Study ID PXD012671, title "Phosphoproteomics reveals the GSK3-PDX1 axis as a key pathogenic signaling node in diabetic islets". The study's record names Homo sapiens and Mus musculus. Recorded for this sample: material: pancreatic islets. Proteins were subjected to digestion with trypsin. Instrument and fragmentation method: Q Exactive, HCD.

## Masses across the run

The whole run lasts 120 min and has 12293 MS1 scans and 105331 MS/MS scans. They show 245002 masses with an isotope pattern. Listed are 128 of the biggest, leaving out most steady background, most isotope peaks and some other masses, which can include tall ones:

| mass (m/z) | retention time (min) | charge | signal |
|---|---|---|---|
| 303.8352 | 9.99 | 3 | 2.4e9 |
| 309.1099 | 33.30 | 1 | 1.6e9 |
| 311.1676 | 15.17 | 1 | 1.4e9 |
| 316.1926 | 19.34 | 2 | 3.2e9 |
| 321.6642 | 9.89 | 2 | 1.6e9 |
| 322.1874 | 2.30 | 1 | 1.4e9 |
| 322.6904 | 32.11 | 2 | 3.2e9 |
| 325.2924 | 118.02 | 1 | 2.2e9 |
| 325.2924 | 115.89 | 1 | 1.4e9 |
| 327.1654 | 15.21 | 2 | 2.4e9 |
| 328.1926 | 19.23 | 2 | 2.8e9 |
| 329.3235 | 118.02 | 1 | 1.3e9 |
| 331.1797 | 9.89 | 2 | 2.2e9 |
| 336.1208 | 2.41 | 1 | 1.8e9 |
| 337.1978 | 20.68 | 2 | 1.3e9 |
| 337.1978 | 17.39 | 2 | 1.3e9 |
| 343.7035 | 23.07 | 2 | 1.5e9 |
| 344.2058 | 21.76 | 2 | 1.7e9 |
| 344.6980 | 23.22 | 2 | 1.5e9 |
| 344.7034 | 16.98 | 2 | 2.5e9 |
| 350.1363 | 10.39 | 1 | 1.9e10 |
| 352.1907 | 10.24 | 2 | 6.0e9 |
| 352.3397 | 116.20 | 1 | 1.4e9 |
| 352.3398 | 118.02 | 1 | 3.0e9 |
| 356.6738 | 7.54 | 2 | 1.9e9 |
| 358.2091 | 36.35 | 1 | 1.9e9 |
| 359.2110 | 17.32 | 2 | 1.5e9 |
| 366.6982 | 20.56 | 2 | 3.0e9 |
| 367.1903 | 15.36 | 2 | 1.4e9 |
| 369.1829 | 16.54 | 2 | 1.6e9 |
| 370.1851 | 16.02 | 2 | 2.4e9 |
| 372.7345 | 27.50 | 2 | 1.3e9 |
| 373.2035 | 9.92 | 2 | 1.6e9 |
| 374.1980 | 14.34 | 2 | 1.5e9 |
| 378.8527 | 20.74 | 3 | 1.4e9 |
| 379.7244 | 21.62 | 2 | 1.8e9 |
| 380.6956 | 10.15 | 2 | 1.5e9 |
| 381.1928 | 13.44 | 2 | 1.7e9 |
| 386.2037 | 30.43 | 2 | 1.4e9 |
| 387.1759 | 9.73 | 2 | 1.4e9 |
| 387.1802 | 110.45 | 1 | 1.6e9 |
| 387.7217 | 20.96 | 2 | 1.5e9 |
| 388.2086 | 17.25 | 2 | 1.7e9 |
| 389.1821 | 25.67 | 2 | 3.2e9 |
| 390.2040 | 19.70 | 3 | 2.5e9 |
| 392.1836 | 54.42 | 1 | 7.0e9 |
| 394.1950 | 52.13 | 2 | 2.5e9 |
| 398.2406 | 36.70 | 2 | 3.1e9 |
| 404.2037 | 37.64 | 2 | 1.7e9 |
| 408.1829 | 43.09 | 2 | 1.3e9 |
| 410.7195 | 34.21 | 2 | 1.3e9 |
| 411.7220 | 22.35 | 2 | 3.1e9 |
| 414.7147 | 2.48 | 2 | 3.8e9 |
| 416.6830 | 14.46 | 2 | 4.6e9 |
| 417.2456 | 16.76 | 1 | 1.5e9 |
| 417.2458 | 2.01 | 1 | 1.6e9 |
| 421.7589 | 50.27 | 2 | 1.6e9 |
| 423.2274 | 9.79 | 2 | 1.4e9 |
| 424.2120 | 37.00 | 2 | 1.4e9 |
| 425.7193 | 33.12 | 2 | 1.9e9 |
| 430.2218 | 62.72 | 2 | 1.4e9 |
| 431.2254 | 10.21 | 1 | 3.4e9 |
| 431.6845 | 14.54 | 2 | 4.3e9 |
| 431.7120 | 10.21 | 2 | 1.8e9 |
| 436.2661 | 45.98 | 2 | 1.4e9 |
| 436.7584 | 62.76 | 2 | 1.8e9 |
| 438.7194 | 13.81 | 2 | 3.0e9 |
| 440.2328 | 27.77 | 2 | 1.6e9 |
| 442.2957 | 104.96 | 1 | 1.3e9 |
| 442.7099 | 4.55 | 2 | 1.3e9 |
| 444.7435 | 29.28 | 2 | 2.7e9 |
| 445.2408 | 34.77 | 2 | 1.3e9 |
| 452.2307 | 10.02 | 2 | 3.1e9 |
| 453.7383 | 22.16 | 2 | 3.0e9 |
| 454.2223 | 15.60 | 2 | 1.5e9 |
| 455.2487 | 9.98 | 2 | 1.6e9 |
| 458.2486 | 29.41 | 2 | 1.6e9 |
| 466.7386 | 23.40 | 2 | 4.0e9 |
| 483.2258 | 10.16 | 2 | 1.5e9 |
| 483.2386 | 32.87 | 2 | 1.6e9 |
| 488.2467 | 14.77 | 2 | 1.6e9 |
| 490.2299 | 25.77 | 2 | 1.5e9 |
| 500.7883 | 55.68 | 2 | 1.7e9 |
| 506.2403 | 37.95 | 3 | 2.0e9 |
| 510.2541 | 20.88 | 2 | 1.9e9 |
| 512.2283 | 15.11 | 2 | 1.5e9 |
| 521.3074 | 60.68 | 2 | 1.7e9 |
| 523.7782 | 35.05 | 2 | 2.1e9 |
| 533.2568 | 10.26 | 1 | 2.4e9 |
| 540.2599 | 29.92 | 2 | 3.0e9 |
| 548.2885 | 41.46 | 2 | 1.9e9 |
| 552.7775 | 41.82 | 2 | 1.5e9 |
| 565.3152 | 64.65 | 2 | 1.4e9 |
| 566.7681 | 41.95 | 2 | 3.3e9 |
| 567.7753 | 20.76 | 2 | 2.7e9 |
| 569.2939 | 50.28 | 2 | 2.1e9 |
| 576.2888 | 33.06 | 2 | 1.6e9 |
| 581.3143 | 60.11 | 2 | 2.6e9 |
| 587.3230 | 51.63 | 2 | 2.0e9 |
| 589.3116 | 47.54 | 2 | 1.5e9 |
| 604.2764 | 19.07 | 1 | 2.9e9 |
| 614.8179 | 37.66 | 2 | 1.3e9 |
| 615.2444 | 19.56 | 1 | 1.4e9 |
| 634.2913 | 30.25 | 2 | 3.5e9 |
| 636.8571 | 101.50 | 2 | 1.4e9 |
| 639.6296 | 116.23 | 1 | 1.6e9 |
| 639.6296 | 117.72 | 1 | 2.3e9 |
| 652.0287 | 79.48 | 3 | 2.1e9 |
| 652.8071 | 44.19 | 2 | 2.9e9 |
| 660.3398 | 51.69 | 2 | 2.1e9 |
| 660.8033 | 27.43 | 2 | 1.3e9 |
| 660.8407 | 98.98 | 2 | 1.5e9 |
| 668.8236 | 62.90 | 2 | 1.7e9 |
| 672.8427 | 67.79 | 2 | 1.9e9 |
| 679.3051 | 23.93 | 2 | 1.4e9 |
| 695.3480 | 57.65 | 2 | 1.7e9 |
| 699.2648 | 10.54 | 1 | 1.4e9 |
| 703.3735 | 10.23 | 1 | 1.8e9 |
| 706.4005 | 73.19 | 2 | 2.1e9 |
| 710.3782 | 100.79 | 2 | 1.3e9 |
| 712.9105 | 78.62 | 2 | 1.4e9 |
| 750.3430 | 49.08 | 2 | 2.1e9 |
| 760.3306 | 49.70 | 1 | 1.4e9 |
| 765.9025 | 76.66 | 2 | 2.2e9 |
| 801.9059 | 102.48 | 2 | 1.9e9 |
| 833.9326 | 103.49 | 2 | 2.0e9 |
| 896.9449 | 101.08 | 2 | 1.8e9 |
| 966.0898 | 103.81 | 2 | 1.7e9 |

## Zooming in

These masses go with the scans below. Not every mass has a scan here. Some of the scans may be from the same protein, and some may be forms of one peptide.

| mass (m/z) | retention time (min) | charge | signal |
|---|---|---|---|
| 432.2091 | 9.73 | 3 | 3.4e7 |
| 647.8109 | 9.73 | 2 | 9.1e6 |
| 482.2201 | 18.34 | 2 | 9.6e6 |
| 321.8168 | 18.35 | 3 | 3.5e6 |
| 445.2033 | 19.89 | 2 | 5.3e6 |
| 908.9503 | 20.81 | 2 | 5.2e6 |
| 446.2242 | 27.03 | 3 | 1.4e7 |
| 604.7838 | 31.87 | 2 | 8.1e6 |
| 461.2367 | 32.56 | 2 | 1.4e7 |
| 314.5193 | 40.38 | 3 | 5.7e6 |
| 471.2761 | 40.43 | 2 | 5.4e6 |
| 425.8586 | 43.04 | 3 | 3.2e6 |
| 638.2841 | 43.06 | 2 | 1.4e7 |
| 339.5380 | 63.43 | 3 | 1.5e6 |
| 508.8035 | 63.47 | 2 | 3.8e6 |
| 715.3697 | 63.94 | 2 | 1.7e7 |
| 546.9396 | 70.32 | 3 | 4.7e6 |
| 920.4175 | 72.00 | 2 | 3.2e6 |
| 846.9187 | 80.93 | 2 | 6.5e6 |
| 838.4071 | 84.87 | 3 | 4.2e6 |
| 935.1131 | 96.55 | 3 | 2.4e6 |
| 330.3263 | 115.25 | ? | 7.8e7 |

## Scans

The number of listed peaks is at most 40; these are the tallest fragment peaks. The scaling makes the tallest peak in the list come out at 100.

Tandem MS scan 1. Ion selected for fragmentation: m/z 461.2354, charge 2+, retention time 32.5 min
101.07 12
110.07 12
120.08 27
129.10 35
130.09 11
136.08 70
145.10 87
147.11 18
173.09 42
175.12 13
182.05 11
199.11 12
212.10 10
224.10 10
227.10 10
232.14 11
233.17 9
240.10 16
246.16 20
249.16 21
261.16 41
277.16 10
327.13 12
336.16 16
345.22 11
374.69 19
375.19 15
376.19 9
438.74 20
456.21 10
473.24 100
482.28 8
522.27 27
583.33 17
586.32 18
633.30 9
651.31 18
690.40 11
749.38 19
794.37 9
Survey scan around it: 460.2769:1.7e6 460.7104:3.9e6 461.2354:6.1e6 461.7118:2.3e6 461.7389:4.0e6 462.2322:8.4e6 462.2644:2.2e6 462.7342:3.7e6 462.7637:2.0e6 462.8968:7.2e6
Fragment ions:
129.10	y1-H2O
130.09	y1-NH3
136.08	imm(Y)
145.10	a2
147.11	y1
173.09	b2
249.16	internal YL-CO
261.16	y2
277.16	internal YL
327.13	internal PDN
336.16	b3
375.19	y6^2+
376.19	y3
456.21	y4-NH3
473.24	y4
586.32	y5
749.38	y6
Leading candidate: TAYLPDNK (high)
Source protein: E3 ubiquitin-protein ligase DTX3L (DTX3L, Q8TDB6)

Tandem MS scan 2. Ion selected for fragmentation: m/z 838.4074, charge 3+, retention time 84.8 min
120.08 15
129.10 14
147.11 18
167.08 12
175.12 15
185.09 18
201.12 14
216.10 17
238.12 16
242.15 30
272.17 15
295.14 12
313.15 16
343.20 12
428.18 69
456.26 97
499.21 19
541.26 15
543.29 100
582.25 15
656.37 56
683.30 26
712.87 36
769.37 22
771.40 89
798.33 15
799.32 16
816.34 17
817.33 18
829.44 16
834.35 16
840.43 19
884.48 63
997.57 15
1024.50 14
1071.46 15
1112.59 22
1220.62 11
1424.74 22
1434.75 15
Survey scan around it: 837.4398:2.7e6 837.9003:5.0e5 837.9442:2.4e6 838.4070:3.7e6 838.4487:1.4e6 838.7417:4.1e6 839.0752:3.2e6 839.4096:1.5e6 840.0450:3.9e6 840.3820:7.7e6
Fragment ions:
167.08	internal PS-H2O
175.12	y1
185.09	internal PS
201.12	internal LS
216.10	internal TN
272.17	y2
295.14	internal PSQ-H2O
313.15	internal PSQ
428.18	internal PSQD
456.26	y4
499.21	b5-H2O
541.26	internal PSQDL
543.29	y5
656.37	y6
712.87	y13^2+
771.40	y7
816.34	b8-H2O
817.33	b8-NH3
834.35	b8
840.43	y16^2+
884.48	y8
997.57	y9
1071.46	b11-H2O
1112.59	y10
1424.74	y13
Leading candidate: EATNTTSEPSAPSQDLLDLSPSPR (high)
Source protein: TOM1-like protein 1 (TOM1L1, O75674)

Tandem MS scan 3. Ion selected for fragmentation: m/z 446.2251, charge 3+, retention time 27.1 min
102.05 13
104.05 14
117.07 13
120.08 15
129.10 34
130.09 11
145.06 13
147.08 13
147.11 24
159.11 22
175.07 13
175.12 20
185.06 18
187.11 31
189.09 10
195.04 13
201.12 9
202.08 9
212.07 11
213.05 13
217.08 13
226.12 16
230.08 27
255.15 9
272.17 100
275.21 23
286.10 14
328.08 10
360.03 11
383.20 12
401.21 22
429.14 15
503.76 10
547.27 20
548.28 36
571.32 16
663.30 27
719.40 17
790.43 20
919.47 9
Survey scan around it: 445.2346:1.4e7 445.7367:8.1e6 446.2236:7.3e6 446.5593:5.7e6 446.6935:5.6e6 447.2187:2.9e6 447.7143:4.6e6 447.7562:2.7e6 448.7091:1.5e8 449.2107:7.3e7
Fragment ions:
102.05	imm(E)
117.07	a2
129.10	y1-H2O
130.09	y1-NH3
145.06	b2
147.11	y1
187.11	y3-NH3^2+
226.12	b3-H2O
275.21	y2
503.76	y9^2+
547.27	y10^2+
719.40	y6
790.43	y7
919.47	y8
Leading candidate: GSVSSEASELDKK (very high)
Source protein: E3 ubiquitin-protein ligase DTX3L (DTX3L, Q8TDB6)

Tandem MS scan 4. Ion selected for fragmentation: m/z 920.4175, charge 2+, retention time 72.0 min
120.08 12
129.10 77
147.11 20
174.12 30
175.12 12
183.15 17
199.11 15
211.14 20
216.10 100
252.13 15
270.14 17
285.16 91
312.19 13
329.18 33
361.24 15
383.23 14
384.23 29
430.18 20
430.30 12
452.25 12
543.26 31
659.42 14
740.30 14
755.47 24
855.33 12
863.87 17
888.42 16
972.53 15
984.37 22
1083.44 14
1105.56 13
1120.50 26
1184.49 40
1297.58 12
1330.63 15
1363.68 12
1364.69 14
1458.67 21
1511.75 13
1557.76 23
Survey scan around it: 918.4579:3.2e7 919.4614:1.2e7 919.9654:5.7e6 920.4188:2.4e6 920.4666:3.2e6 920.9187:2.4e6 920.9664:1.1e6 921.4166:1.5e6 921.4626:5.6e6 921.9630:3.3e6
Fragment ions:
175.12	y1
183.15	a2
211.14	b2
252.13	internal PTA-H2O
270.14	internal PTA
312.19	b3
383.23	b4
430.18	internal PTAC[+57.0215]
543.26	b5
740.30	y6
855.33	y7
863.87	y15^2+
888.42	p-CH4SO^2+
984.37	y8
1083.44	y9
1120.50	y10-CH4SO
1184.49	y10
1297.58	y11
Leading candidate: IPTAC[+57.0215]ITVEDAEM[+15.9949]MSR (low); or IPTAC[+57.0215]ITVEDAEMM[+15.9949]SR (low)
The site of the modification is ambiguous.
Source protein: Carboxypeptidase Q (CPQ, Q9Y646)

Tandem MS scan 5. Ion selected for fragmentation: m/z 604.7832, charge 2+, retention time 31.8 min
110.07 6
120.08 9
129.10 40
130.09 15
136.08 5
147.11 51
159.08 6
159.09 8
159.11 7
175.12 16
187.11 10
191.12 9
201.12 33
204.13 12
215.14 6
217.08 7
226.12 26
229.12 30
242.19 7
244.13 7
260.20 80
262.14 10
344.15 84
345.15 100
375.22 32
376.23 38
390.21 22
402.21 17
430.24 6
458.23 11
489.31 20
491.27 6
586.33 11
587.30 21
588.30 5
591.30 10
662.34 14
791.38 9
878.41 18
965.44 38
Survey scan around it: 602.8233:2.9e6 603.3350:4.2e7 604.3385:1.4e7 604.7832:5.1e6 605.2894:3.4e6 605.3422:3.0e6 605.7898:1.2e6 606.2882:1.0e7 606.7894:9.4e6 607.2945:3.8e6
Relative to scan 3, the neutral mass is about 128.10 Da lighter. The peaks in common include that scan's y1. Shifted by that mass: scan 3's y6 to 591.30 (y5 here), y7 to 662.34 (y6 here), y8 to 791.38 (y7 here).
Fragment ions:
129.10	y1-H2O
130.09	y1-NH3
147.11	y1
226.12	b3-H2O
244.13	b3
262.14	y2
375.22	y3
591.30	y5
662.34	y6
791.38	y7
878.41	y8
965.44	y9
Leading candidate: GSVSSEASELDK (high)
Source protein: E3 ubiquitin-protein ligase DTX3L (DTX3L, Q8TDB6)

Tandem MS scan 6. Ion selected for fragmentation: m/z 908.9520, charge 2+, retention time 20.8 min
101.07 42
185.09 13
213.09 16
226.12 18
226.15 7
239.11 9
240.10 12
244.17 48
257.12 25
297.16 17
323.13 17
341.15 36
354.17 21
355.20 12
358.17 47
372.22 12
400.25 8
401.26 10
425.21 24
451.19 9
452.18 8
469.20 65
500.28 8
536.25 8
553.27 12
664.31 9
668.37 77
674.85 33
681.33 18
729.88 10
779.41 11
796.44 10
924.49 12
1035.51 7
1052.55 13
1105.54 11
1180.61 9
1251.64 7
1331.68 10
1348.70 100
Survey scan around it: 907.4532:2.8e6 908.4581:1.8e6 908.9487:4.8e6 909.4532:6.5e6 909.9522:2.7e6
Fragment ions:
101.07	imm(Q)
185.09	a2
213.09	b2
226.12	internal PQ
226.15	y2-H2O
244.17	y2
257.12	internal QQ
297.16	internal QPA
323.13	b3-H2O
341.15	b3
354.17	internal PQQ
355.20	y3-NH3
372.22	y3
425.21	internal QQPA
451.19	b4-H2O
452.18	b4-NH3
469.20	b4
500.28	y4
553.27	internal PAQQQ
668.37	y6
674.85	y12^2+
681.33	internal PAQQQQ
779.41	y7-NH3
796.44	y7
924.49	y8
1035.51	y9-NH3
1052.55	y9
1180.61	y10
1251.64	y11
1331.68	y12-NH3
1348.70	y12
Leading candidate: DPQQPAQQQQPAQQPK (very high)
Source protein: Cyclin-K (CCNK, O75909)

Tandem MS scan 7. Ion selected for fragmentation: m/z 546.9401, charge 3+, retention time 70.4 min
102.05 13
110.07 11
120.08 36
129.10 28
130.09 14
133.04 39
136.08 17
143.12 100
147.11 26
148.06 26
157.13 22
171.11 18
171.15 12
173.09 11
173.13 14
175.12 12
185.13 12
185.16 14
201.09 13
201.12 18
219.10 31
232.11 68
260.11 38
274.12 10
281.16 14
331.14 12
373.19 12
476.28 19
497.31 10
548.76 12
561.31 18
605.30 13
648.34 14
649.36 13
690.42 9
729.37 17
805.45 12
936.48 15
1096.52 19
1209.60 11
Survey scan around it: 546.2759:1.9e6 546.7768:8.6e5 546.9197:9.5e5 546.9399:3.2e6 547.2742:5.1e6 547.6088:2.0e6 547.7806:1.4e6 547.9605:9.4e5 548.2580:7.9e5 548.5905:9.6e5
Fragment ions:
129.10	y1-H2O
130.09	y1-NH3
133.04	imm(C(cam))
143.12	a2
147.11	y1
171.11	b2
331.14	b3
373.19	internal IC[+57.0215]V
476.28	y4
548.76	y9^2+
605.30	y10^2+
690.42	y6
805.45	y7
936.48	y8
1096.52	y9
1209.60	y10
Leading candidate: GIC[+57.0215]VIC[+57.0215]MDTISNKK (very high)
Source protein: E3 ubiquitin-protein ligase DTX3L (DTX3L, Q8TDB6)

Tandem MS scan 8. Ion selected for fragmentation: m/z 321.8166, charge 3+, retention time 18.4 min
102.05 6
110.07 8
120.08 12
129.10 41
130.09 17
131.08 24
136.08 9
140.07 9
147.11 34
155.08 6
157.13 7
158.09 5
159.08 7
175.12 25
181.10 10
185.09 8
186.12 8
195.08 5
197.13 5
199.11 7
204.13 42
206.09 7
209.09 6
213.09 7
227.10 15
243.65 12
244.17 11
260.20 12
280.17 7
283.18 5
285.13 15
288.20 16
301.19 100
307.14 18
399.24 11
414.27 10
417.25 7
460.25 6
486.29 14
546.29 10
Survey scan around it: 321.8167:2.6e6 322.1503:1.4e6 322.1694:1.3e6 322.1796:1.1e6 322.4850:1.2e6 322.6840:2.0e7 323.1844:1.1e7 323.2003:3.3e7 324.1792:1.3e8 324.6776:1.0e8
Fragment ions:
110.07	imm(H)
120.08	imm(F)
129.10	y1-H2O
130.09	y1-NH3
147.11	y1
285.13	b2
307.14	y2
Leading candidate: FHADSVC[+57.0215]K (high)
Source protein: DET1- and DDB1-associated protein 1 (DDA1, Q9BW61)

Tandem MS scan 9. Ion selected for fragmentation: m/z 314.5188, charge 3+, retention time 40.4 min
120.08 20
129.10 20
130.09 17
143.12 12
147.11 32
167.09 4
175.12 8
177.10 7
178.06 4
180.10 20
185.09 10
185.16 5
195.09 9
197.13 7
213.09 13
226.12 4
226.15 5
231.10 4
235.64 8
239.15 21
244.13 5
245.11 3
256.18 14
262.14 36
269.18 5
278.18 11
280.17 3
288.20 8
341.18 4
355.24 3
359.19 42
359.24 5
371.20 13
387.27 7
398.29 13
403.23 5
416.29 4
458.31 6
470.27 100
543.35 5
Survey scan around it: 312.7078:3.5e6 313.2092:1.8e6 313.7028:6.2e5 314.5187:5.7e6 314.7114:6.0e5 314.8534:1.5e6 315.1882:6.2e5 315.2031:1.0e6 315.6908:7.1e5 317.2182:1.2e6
Fragment ions:
120.08	b2-NH3^2+
129.10	y1-H2O
130.09	y1-NH3
147.11	y1
180.10	y3^2+
185.09	internal PD-CO
213.09	internal PD
235.64	b4^2+
239.15	b2-NH3
244.13	y2-H2O
245.11	y2-NH3
256.18	b2
262.14	y2
341.18	y3-H2O
355.24	b3
359.19	y3
371.20	internal RVD
470.27	b4
Leading candidate: VRVDLPDK (very high)
Source protein: Ubiquitin-conjugating enzyme E2 H (UBE2H, P62256)

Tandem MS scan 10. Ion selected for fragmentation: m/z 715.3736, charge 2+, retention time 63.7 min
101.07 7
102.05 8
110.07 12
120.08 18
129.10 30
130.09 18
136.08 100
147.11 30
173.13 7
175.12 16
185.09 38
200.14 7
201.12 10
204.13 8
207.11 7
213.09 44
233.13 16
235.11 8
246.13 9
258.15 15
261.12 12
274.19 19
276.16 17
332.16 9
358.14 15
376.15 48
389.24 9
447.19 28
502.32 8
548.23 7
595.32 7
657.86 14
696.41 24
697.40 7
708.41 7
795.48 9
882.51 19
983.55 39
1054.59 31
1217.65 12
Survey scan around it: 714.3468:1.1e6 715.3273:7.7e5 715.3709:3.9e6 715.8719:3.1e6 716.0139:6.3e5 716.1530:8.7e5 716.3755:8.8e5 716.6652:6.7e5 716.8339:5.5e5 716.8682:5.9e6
Fragment ions:
102.05	imm(E)
110.07	imm(H)
129.10	y1-H2O
130.09	y1-NH3
136.08	imm(Y)
147.11	y1
185.09	a2
207.11	internal YA-CO
213.09	b2
233.13	internal PY-CO
235.11	internal YA
258.15	y2-H2O
261.12	internal PY
276.16	y2
332.16	internal PYA
358.14	b3-H2O
376.15	b3
389.24	y3
447.19	b4
502.32	y4
548.23	b5
657.86	y12^2+
696.41	y6
795.48	y7
882.51	y8
983.55	y9
1054.59	y10
1217.65	y11
Leading candidate: DPYATSVGHLIEK (very high)
Source protein: TOM1-like protein 1 (TOM1L1, O75674)

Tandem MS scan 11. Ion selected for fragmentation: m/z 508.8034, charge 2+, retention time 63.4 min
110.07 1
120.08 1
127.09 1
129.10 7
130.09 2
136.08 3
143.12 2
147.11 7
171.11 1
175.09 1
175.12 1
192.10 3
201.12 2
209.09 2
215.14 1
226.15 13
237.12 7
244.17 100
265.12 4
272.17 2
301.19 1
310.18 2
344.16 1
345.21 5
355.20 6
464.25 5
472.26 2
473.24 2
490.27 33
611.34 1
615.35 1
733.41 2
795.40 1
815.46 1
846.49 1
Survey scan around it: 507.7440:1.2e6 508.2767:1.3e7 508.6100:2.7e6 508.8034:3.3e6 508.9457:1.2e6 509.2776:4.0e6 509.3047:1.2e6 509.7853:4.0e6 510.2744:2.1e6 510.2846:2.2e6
Fragment ions:
129.10	y1-H2O
130.09	y1-NH3
143.12	a2
147.11	y1
171.11	b2
733.41	y6
846.49	y7
Leading candidate: GLIDEITKK (high)
Source protein: N-myc-interactor (NMI, Q13287)

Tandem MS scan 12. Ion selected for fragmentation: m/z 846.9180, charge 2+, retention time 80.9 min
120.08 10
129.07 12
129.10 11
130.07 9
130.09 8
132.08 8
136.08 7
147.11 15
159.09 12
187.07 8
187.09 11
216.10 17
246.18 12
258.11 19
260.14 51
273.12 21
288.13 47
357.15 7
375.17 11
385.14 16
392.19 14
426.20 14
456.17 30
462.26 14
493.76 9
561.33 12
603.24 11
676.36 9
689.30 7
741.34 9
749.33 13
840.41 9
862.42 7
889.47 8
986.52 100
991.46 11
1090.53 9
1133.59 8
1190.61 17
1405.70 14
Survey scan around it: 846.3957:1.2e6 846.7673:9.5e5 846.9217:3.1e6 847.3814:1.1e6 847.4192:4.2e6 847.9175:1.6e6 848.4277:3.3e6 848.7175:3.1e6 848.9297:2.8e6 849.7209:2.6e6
Fragment ions:
120.08	imm(F)
129.10	y1-H2O
130.09	y1-NH3
147.11	y1
159.09	imm(W)
216.10	internal SQ
246.18	y2
260.14	a2
273.12	internal SQG
288.13	b2
357.15	b3-H2O
375.17	b3
426.20	internal PGGVD
462.26	y4
493.76	y10^2+
561.33	y5
676.36	y6
689.30	b6-H2O
889.47	y9
986.52	y10
1133.59	y11
1190.61	y12
1405.70	y14
Leading candidate: TWSQGFPGGVDVSEVK (very high)
Source protein: TOM1-like protein 1 (TOM1L1, O75674)

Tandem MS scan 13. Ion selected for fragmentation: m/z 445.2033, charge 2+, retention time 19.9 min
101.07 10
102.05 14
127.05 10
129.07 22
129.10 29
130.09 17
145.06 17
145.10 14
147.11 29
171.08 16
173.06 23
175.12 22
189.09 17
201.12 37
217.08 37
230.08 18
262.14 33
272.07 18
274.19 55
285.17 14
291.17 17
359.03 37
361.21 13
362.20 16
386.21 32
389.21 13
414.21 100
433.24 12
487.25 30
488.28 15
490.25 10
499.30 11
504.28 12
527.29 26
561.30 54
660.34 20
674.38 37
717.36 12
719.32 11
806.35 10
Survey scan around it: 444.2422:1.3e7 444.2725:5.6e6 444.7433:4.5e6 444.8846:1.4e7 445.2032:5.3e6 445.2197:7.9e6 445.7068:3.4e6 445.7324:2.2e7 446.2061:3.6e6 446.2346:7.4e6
Fragment ions:
145.06	a2
173.06	b2
175.12	y1
230.08	b3
274.19	y2
389.21	y3
488.28	y4
717.36	y7
Leading candidate: N[+0.9840]GGGDVDVR (very high)
Source protein: Interferon-induced 35 kDa protein (IFI35, P80217)

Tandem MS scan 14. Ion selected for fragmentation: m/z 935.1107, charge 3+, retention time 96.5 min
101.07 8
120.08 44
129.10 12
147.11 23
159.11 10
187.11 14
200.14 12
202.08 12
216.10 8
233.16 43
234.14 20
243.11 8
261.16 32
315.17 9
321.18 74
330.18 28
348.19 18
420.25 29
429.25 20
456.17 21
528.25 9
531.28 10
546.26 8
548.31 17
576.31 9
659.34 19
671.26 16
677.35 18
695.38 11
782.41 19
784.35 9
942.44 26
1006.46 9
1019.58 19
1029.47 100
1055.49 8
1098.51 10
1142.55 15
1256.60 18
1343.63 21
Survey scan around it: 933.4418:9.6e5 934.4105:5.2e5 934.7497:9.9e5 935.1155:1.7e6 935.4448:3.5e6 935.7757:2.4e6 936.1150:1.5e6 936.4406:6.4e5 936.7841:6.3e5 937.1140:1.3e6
Fragment ions:
101.07	imm(Q)
120.08	imm(F)
129.10	y1-H2O
147.11	y1
159.11	internal SV-CO
187.11	internal SV
202.08	internal SN
216.10	internal SQ
233.16	a2
234.14	y2
261.16	b2
315.17	internal LSN
321.18	y3
330.18	b3-H2O
348.19	b3
420.25	y4
429.25	b4-H2O
456.17	internal PEND
531.28	y5-NH3
548.31	y5
576.31	b5
659.34	b6-H2O
671.26	internal PENDSQ
677.35	b6
695.38	y6
782.41	y7
942.44	y8
1006.46	y18-H2O^2+
1029.47	y9
1142.55	y10
1256.60	y11
1343.63	y12
Leading candidate: FLSVETPENDSQLSNISC[+57.0215]SFQVSSK (very high)
Source protein: N-myc-interactor (NMI, Q13287)

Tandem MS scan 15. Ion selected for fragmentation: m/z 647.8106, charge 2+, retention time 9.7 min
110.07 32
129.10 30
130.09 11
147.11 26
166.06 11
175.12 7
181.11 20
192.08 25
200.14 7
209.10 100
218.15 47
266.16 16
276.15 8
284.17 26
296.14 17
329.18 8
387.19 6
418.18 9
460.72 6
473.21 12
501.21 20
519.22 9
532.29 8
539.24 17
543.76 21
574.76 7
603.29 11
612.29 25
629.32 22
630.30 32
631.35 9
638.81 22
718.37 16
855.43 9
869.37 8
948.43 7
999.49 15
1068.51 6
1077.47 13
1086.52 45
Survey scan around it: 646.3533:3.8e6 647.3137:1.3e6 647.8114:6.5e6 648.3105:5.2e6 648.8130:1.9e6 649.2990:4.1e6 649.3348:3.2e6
Fragment ions:
110.07	imm(H)
129.10	y1-H2O
130.09	y1-NH3
147.11	y1
181.11	a2
200.14	y2-H2O
209.10	b2
218.15	y2
296.14	b3
329.18	y3-H2O
418.18	b10^2+
539.24	b12^2+
543.76	y12^2+
574.76	b13^2+
603.29	y13-H2O^2+
612.29	y13^2+
638.81	p-H2O^2+
718.37	y8
855.43	y9
948.43	b11
999.49	y11
1068.51	y12-H2O
1077.47	b12
1086.52	y12
Leading candidate: AHSGSHSGGGLEAK (very high)
Source protein: Armadillo repeat-containing X-linked protein 1 (ARMCX1, Q9P291)

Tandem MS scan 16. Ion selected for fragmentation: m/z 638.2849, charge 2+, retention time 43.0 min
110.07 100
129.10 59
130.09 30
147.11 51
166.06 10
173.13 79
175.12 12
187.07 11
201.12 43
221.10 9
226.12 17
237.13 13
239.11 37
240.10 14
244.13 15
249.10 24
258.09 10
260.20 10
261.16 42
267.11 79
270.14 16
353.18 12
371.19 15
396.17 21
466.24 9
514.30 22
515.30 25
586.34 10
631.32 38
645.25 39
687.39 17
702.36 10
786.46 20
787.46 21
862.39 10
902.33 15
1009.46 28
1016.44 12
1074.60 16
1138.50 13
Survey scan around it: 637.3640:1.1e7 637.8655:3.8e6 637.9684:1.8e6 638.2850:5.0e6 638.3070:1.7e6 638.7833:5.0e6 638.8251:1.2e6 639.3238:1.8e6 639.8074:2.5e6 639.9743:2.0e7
Fragment ions:
110.07	imm(H)
129.10	y1-H2O
130.09	y1-NH3
147.11	y1
239.11	a2
244.13	y2-NH3
249.10	b2-H2O
258.09	internal PC[+57.0215]
261.16	y2
267.11	b2
396.17	b3-H2O
631.32	y5
645.25	b5
702.36	y6
862.39	y7
902.33	b7
1009.46	y8
1138.50	y9
Leading candidate: HEFC[+57.0215]APC[+57.0215]INK (very high)
Source protein: E3 ubiquitin-protein ligase DTX3L (DTX3L, Q8TDB6)

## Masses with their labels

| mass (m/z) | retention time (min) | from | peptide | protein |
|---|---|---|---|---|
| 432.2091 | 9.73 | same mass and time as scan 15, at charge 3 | AHSGSHSGGGLEAK | ARMCX1 |
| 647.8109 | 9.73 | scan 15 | AHSGSHSGGGLEAK | ARMCX1 |
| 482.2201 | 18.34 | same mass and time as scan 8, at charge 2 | FHADSVC[+57.0215]K | DDA1 |
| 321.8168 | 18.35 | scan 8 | FHADSVC[+57.0215]K | DDA1 |
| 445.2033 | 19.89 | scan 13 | N[+0.9840]GGGDVDVR | IFI35 |
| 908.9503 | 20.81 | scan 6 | DPQQPAQQQQPAQQPK | CCNK |
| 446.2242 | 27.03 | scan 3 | GSVSSEASELDKK | DTX3L |
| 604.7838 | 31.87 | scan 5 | GSVSSEASELDK | DTX3L |
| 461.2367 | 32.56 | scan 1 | TAYLPDNK | DTX3L |
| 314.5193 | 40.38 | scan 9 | VRVDLPDK | UBE2H |
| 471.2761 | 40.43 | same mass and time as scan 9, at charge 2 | VRVDLPDK | UBE2H |
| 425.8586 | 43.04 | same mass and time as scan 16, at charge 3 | HEFC[+57.0215]APC[+57.0215]INK | DTX3L |
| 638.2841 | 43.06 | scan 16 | HEFC[+57.0215]APC[+57.0215]INK | DTX3L |
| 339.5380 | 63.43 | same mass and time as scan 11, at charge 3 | GLIDEITKK | NMI |
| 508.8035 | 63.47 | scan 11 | GLIDEITKK | NMI |
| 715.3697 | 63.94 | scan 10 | DPYATSVGHLIEK | TOM1L1 |
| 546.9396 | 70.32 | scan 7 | GIC[+57.0215]VIC[+57.0215]MDTISNKK | DTX3L |
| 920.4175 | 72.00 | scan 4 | IPTAC[+57.0215]ITVEDAEM[+15.9949]MSR (site uncertain) | CPQ |
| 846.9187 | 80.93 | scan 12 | TWSQGFPGGVDVSEVK | TOM1L1 |
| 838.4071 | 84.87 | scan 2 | EATNTTSEPSAPSQDLLDLSPSPR | TOM1L1 |
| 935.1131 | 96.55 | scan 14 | FLSVETPENDSQLSNISC[+57.0215]SFQVSSK | NMI |
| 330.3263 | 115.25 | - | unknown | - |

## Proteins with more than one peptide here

- Scans 1, 3, 5, 7 and 16: 5 peptides of E3 ubiquitin-protein ligase DTX3L (DTX3L, Q8TDB6). These scans cover residues 544-556, 559-572, 579-588 and 661-668 of its 740 residues.
- Scans 2, 10 and 12: 3 peptides of TOM1-like protein 1 (TOM1L1, O75674). These scans cover residues 9-21, 125-140 and 302-325 of its 476 residues.
- Scans 11 and 14: 2 peptides of N-myc-interactor (NMI, Q13287). These scans cover residues 28-36 and 71-95 of its 307 residues.